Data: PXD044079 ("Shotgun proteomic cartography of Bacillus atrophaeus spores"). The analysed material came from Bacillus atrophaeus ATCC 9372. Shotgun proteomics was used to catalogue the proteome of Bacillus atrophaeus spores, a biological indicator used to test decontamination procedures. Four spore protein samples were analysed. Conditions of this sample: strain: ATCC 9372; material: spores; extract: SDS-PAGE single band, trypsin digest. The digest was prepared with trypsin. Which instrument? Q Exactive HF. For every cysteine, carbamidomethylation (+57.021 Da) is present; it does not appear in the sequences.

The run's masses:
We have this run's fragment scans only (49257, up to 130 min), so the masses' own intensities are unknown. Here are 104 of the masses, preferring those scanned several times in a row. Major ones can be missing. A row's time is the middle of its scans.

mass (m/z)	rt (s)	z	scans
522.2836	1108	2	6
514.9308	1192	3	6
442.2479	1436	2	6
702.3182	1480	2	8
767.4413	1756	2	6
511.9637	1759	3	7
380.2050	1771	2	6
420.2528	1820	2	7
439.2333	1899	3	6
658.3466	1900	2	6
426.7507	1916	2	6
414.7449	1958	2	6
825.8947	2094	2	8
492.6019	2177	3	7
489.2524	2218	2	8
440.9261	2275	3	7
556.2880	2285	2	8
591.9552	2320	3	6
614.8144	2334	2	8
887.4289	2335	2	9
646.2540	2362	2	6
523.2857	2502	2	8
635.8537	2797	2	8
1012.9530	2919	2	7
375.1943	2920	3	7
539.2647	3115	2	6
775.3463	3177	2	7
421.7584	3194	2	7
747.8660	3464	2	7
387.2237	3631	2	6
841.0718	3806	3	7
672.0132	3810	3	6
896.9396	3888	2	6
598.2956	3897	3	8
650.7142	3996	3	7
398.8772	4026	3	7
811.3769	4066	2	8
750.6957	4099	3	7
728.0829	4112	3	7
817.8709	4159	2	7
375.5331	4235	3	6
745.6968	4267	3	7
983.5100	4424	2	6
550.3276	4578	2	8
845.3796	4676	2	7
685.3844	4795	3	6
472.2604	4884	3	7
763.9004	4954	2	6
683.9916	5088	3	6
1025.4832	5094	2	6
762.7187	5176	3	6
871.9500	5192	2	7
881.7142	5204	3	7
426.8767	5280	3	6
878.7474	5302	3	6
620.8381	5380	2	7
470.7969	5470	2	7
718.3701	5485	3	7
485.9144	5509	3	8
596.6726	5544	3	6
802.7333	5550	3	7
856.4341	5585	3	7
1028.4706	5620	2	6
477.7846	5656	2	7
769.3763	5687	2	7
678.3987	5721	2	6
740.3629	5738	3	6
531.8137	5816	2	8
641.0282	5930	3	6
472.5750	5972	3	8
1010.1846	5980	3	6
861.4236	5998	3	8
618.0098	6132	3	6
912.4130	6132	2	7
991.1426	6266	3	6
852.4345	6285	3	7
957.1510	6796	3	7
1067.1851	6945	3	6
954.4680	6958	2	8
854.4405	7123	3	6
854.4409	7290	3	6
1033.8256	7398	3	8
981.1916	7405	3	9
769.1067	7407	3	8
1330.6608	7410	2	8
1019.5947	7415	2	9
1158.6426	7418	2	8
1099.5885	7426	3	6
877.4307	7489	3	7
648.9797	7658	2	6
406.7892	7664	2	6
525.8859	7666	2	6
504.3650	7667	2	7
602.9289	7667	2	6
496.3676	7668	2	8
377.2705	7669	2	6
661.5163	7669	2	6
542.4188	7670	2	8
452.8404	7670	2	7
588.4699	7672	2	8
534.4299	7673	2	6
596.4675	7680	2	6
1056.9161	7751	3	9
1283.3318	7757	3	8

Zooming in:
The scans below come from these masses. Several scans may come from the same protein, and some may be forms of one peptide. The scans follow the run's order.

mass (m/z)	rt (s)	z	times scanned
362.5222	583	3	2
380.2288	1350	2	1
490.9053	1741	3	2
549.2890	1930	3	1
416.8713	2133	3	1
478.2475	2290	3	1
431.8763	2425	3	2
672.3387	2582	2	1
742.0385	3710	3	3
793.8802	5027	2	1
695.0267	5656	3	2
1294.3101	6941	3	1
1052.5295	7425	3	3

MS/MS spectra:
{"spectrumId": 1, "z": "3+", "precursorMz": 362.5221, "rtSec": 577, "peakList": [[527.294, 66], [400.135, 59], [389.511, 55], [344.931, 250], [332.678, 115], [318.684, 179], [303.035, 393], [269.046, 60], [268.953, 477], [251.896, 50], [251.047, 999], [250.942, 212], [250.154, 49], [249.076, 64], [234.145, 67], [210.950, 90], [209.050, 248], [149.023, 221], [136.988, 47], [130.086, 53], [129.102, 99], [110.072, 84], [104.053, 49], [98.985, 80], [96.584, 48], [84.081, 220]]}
Fragment annotation:
m/z 234.145: y2
m/z 527.294: b5
m/z 332.678: b6²⁺
m/z 129.102: y1-H2O
m/z 130.086: y1-NH3
m/z 84.081: Imm-K-NH3
m/z 104.053: Imm-M
m/z 110.072: Imm-H
Possible peptides: {"AIRGEHGMSK": 0.90}

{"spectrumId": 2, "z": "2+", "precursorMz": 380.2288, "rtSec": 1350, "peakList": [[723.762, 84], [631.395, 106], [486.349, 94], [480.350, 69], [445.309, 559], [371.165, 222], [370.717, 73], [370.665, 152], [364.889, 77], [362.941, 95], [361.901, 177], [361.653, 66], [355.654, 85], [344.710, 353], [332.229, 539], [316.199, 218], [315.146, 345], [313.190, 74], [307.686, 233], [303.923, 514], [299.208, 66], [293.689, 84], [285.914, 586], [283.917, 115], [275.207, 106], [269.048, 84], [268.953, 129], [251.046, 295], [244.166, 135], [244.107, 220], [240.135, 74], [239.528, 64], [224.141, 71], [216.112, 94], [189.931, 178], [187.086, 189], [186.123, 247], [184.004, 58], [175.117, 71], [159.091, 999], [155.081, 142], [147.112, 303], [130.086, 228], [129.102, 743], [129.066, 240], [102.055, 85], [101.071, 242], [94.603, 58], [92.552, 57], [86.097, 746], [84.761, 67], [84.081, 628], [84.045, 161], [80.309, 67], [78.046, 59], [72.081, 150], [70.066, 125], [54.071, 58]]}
Fragment annotation:
m/z 147.112: y1
m/z 275.207: y2
m/z 332.229: y3
m/z 445.309: y4
m/z 631.395: y5
m/z 316.199: y5²⁺
m/z 344.710: y6²⁺
m/z 129.066: b2
m/z 315.146: b3
m/z 129.102: y1-H2O
m/z 130.086: y1-NH3
m/z 307.686: y5-NH3²⁺
m/z 101.071: a2
m/z 186.123: GK internal
m/z 216.112: GW-CO internal
m/z 244.107: GW internal
m/z 299.208: LGK internal
m/z 84.081: Imm-K-NH3
m/z 86.097: Imm-L/I
m/z 159.091: Imm-W
Possible peptides: {"AGWLGKK": 0.99}

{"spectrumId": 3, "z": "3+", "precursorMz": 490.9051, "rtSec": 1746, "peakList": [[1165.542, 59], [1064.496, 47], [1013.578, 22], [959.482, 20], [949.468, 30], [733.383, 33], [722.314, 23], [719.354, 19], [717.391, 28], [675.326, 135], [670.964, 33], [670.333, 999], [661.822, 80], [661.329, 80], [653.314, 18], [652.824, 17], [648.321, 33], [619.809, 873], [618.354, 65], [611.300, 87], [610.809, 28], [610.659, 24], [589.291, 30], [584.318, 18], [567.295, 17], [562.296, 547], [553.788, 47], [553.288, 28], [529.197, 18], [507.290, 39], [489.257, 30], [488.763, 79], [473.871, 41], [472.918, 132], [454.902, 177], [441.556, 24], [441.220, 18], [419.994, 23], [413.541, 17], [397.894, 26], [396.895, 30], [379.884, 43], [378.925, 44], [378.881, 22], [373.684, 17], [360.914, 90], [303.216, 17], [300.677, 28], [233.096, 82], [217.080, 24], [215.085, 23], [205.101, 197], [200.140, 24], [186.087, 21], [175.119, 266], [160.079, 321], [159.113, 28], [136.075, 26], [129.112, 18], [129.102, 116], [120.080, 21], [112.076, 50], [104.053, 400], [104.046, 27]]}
Fragment annotation:
m/z 175.119: y1
m/z 303.216: y2
m/z 618.354: y5
m/z 733.383: y6
m/z 488.763: y8²⁺
m/z 562.296: y9²⁺
m/z 619.809: y10²⁺
m/z 413.541: y10³⁺
m/z 670.333: y11²⁺
m/z 233.096: b2
m/z 300.677: y5-H2O²⁺
m/z 959.482: y8-NH3
m/z 553.288: y9-H2O²⁺
m/z 553.788: y9-NH3²⁺
m/z 610.809: y10-H2O²⁺
m/z 611.300: y10-NH3²⁺
m/z 661.329: y11-H2O²⁺
m/z 661.822: y11-NH3²⁺
m/z 215.085: b2-H2O
m/z 205.101: a2
m/z 217.080: TD internal
m/z 104.053: Imm-M
m/z 120.080: Imm-F
m/z 129.112: Imm-R
Possible peptides: {"MTDFSRDESVKR": 0.99}

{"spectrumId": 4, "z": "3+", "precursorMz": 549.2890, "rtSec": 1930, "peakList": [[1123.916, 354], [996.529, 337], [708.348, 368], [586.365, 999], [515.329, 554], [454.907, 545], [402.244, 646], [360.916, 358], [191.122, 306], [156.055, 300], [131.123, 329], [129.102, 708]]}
Fragment annotation:
m/z 402.244: y3
m/z 515.329: y4
m/z 586.365: y5
m/z 708.348: y12-NH3²⁺
Possible peptides: {"GRKTEEETEAIINR": 0.60, "something unlisted": 0.40}

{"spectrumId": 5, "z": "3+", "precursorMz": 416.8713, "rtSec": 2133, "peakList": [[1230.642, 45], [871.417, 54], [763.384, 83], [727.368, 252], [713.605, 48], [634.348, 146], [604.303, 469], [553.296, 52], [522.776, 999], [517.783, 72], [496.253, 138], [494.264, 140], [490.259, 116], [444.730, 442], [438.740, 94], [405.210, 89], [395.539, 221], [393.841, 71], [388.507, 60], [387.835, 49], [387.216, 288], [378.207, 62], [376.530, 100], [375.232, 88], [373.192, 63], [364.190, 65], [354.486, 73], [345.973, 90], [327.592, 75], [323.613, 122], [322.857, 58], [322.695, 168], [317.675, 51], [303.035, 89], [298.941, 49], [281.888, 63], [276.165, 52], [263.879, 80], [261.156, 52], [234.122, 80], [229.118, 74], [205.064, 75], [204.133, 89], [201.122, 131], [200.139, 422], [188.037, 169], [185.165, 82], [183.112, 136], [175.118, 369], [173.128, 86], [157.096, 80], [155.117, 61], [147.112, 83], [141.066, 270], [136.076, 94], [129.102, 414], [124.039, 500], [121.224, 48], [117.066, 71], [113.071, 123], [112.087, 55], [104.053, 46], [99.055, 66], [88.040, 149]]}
Fragment annotation:
m/z 175.118: y1
m/z 322.695: y5²⁺
m/z 387.216: y6²⁺
m/z 444.730: y7²⁺
m/z 494.264: y8²⁺
m/z 522.776: y9²⁺
m/z 205.064: b2
m/z 378.207: y6-H2O²⁺
m/z 871.417: y7-NH3
m/z 141.066: b2-CH4SO
m/z 395.539: p-CH4SO³⁺
m/z 88.040: Imm-D
m/z 104.053: Imm-M
m/z 112.087: Imm-R-NH3
Possible peptides: {"GM[Oxidation]GVDEALRER": 0.99}

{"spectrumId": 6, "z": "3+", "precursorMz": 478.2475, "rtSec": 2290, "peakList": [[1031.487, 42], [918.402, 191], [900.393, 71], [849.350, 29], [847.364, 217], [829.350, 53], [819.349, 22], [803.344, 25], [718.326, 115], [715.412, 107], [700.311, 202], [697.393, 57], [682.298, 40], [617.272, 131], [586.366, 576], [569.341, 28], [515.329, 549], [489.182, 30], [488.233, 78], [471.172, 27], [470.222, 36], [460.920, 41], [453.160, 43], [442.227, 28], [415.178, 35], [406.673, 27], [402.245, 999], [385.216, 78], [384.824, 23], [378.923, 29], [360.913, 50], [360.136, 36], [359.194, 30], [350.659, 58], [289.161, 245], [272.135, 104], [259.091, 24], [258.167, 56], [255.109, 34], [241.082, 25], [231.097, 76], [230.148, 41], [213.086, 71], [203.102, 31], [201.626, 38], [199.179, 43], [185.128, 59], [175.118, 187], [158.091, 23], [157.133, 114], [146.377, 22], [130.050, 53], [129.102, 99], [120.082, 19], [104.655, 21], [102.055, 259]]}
Fragment annotation:
m/z 175.118: y1
m/z 289.161: y2
m/z 402.245: y3
m/z 201.626: y3²⁺
m/z 515.329: y4
m/z 258.167: y4²⁺
m/z 586.366: y5
m/z 715.412: y6
m/z 230.148: b2
m/z 359.194: b3
m/z 488.233: b4
m/z 617.272: b5
m/z 718.326: b6
m/z 847.364: b7
m/z 918.402: b8
m/z 1031.487: b9
m/z 158.091: y1-NH3
m/z 272.135: y2-NH3
m/z 385.216: y3-NH3
m/z 569.341: y5-NH3
m/z 697.393: y6-H2O
m/z 470.222: b4-H2O
m/z 700.311: b6-H2O
m/z 350.659: b6-H2O²⁺
m/z 829.350: b7-H2O
m/z 415.178: b7-H2O²⁺
m/z 900.393: b8-H2O
m/z 157.133: AI-CO internal
m/z 185.128: AI internal
m/z 203.102: TE-CO internal
m/z 213.086: TE-H2O internal
m/z 231.097: TE internal
m/z 241.082: EE-H2O internal
m/z 259.091: EE internal
m/z 360.136: TEE internal
m/z 489.182: TEEE internal
m/z 102.055: Imm-E
Possible peptides: {"KTEEETEAIINR": 0.99}

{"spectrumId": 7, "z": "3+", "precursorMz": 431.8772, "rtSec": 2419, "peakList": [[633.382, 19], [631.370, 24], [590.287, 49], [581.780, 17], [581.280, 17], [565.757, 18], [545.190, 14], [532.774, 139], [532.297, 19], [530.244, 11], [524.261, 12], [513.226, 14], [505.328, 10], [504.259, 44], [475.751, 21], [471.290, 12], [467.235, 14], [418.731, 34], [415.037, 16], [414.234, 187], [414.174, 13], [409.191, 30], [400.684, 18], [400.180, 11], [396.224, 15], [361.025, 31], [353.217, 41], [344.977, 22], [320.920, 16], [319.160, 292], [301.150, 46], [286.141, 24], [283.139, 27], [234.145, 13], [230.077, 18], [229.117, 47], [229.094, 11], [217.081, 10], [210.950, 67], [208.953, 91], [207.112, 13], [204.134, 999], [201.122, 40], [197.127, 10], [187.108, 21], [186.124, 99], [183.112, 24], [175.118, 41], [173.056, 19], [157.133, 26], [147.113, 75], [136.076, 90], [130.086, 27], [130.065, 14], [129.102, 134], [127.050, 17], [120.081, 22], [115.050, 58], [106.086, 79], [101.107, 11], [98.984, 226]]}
Fragment annotation:
m/z 175.118: y1
m/z 418.731: y7²⁺
m/z 475.751: y8²⁺
m/z 504.259: y9²⁺
m/z 532.774: y10²⁺
m/z 590.287: y11²⁺
m/z 115.050: b2
m/z 230.077: b3
m/z 532.297: y4-NH3
m/z 631.370: y5-NH3
m/z 467.235: y8-NH3²⁺
m/z 524.261: y10-NH3²⁺
m/z 581.280: y11-H2O²⁺
m/z 581.780: y11-NH3²⁺
m/z 120.081: Imm-F
Possible peptides: {"GGDGGNGMVAFRR": 0.90}

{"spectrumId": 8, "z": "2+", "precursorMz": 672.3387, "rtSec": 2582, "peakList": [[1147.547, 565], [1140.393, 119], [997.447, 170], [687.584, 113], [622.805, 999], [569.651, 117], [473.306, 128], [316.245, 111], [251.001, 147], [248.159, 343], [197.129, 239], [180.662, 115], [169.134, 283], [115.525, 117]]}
Fragment annotation:
m/z 248.159: y2
m/z 1147.547: y11
m/z 622.805: y12²⁺
m/z 197.129: b2
m/z 169.134: a2
Possible peptides: {"VPPGTVVTDDDTK": 0.90}

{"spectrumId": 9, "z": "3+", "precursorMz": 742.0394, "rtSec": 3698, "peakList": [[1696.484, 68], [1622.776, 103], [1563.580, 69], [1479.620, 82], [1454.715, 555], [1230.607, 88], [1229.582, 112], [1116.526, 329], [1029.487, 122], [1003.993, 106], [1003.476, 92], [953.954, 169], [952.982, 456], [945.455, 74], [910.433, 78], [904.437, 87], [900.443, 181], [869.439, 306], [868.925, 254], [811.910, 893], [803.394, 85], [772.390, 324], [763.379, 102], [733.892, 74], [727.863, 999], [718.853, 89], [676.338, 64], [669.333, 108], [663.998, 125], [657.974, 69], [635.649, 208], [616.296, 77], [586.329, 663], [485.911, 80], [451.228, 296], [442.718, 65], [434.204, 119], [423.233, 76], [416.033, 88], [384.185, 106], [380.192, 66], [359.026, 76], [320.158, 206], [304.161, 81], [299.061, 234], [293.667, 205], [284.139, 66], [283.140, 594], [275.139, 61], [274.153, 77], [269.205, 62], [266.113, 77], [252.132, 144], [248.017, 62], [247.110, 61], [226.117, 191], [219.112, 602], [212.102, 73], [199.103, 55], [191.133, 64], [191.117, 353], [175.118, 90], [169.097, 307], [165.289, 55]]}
Fragment annotation:
m/z 175.118: y1
m/z 304.161: y2
m/z 586.329: y5
m/z 293.667: y5²⁺
m/z 772.390: y7
m/z 900.443: y8
m/z 1029.487: y9
m/z 1116.526: y10
m/z 1229.582: y11
m/z 1454.715: y13
m/z 727.863: y13²⁺
m/z 763.379: y14²⁺
m/z 1622.776: y15
m/z 811.910: y15²⁺
m/z 868.925: y16²⁺
m/z 904.437: y17²⁺
m/z 952.982: y18²⁺
m/z 635.649: y18³⁺
m/z 1003.476: y19²⁺
m/z 669.333: y19³⁺
m/z 219.112: b2
m/z 320.158: b3
m/z 718.853: y13-H2O²⁺
m/z 803.394: y15-NH3²⁺
m/z 191.117: a2
m/z 169.097: PA internal
m/z 212.102: NP internal
m/z 226.117: PQ internal
m/z 283.140: PAN internal
m/z 380.192: PANP internal
m/z 384.185: TPAN internal
m/z 451.228: PANPA internal
Possible peptides: {"FATPANPAPQLSEQGEPGKER": 0.99}

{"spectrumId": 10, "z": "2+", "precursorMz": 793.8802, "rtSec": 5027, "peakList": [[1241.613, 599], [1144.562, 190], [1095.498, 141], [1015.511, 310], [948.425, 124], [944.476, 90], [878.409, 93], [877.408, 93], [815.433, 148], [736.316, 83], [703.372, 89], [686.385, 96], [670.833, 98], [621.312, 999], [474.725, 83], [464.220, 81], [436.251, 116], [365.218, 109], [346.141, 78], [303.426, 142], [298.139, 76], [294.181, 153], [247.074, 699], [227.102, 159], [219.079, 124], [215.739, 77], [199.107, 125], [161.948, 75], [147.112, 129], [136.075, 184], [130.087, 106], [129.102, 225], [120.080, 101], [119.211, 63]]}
Fragment annotation:
m/z 147.112: y1
m/z 294.181: y2
m/z 365.218: y3
m/z 436.251: y4
m/z 686.385: y6
m/z 815.433: y7
m/z 944.476: y8
m/z 1015.511: y9
m/z 1144.562: y10
m/z 1241.613: y11
m/z 621.312: y11²⁺
m/z 670.833: y12²⁺
m/z 247.074: b2
m/z 346.141: b3
m/z 129.102: y1-H2O
m/z 130.087: y1-NH3
m/z 219.079: a2
m/z 199.107: PE-CO internal
m/z 227.102: PE internal
m/z 298.139: PEA internal
m/z 120.080: Imm-F
Possible peptides: {"MDVPEAEEHLAAFK": 0.99}

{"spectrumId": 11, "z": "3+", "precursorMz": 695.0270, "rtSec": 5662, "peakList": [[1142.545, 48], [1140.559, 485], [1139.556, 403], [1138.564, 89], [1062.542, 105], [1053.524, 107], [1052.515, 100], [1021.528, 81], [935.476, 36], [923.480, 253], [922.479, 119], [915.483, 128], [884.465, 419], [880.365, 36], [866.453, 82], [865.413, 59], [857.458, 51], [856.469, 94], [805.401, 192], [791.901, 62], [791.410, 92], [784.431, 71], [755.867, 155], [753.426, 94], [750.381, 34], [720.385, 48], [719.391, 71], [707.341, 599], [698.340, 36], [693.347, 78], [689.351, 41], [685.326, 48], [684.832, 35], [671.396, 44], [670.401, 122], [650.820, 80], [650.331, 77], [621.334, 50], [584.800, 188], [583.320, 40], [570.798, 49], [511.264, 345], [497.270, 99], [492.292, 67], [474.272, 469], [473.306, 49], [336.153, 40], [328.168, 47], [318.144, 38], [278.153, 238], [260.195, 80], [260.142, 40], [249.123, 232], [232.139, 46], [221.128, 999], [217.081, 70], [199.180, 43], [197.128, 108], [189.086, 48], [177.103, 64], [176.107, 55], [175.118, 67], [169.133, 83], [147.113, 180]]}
Fragment annotation:
m/z 147.113: y1
m/z 278.153: y2
m/z 474.272: y4
m/z 670.401: y6
m/z 784.431: y7
m/z 915.483: y8
m/z 1062.542: y9
m/z 583.320: b5
m/z 753.426: b7
m/z 884.465: b8
m/z 1021.528: b9
m/z 511.264: b9²⁺
m/z 584.800: b10²⁺
m/z 707.341: b12²⁺
m/z 755.867: b13²⁺
m/z 805.401: b14²⁺
m/z 260.142: y2-H2O
m/z 866.453: b8-H2O
m/z 698.340: b12-H2O²⁺
m/z 856.469: a8
m/z 689.351: p-NH3³⁺
m/z 169.133: PV-CO internal
m/z 189.086: ES-CO internal
m/z 197.128: PV internal
m/z 217.081: ES internal
m/z 328.168: PVM internal
Possible peptides: {"RPESIIGMHFMNPVPVMK": 0.99}

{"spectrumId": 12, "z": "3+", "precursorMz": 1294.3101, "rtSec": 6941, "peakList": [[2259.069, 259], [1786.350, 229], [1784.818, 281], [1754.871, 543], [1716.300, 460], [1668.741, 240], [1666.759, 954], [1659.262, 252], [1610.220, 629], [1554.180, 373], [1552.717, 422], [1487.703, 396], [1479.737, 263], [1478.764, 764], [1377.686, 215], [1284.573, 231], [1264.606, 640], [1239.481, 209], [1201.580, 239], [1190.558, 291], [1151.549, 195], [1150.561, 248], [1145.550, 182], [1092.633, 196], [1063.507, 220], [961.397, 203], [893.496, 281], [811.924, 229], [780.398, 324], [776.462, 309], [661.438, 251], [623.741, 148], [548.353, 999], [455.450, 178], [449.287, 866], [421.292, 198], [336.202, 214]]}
Fragment annotation:
m/z 780.398: y6
m/z 893.496: y7
m/z 1150.561: y9
m/z 1264.606: y10
m/z 1377.686: y11
m/z 1478.764: y12
m/z 1754.871: y14
m/z 2259.069: y18
m/z 1552.717: y26²⁺
m/z 1610.220: y27²⁺
m/z 1666.759: y28²⁺
m/z 1716.300: y29²⁺
m/z 1784.818: y30²⁺
m/z 449.287: b4
m/z 548.353: b5
m/z 661.438: b6
m/z 776.462: b7
m/z 1063.507: b19²⁺
m/z 1201.580: b21²⁺
m/z 421.292: a4
m/z 336.202: VHV internal
Possible peptides: {"VIVHVIDMSGLEGRDPYEDYLTINQELSQYNLR picked at isotope +1": 0.90}

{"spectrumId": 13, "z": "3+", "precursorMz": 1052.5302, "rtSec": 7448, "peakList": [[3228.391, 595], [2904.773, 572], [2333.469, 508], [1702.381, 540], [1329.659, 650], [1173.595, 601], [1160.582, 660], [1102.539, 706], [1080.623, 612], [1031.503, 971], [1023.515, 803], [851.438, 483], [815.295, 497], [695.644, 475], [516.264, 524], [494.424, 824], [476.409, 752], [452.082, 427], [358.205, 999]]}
Fragment annotation:
m/z 1031.503: y9
m/z 516.264: y9²⁺
m/z 1102.539: y10
m/z 1173.595: y11
m/z 1329.659: y13
Possible peptides: {"VLLPM[Oxidation]INEAVYCIYEGVAAPEAIDEVMK picked at isotope +2": 0.60, "something unlisted": 0.40}

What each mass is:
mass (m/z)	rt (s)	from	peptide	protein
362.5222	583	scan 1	AIRGEHGMSK	obgE
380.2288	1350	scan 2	AGWLGKK	3-hydroxybutyryl-CoA dehydrogenase (A0ABM5LYR4)
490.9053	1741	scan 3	MTDFSRDESVKR	obgE
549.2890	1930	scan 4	GRKTEEETEAIINR (uncertain)	3-hydroxybutyryl-CoA dehydrogenase (A0ABM5LYR4), if the peptide is right
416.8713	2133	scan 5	GM[Oxidation]GVDEALRER	obgE
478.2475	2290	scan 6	KTEEETEAIINR	3-hydroxybutyryl-CoA dehydrogenase (A0ABM5LYR4)
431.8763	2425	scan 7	GGDGGNGMVAFRR	obgE
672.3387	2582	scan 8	VPPGTVVTDDDTK	obgE
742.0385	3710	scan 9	FATPANPAPQLSEQGEPGKER	obgE
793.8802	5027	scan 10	MDVPEAEEHLAAFK	obgE
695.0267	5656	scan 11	RPESIIGMHFMNPVPVMK	3-hydroxybutyryl-CoA dehydrogenase (A0ABM5LYR4)
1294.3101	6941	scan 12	VIVHVIDMSGLEGRDPYEDYLTINQELSQYNLR picked at isotope +1	obgE
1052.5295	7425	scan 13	VLLPM[Oxidation]INEAVYCIYEGVAAPEAIDEVMK picked at isotope +2 (uncertain)	3-hydroxybutyryl-CoA dehydrogenase (A0ABM5LYR4), if the peptide is right

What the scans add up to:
- Scans 1, 3, 5, 7, 8, 9, 10 and 12: 8 peptides of GTPase Obg (obgE, A0ABM5LZJ7). These scans cover residues 12-24, 66-75, 89-101, 129-149, 239-271, 284-297, 381-392 and 399-409 of its 428 residues.
- Scans 2, 6 and 11: 3 peptides of 3-hydroxybutyryl-CoA dehydrogenase (BATR1942_10385, A0ABM5LYR4). These scans cover residues 59-70, 132-149 and 268-274 of its 283 residues. Scans 4 and 13 may belong here too.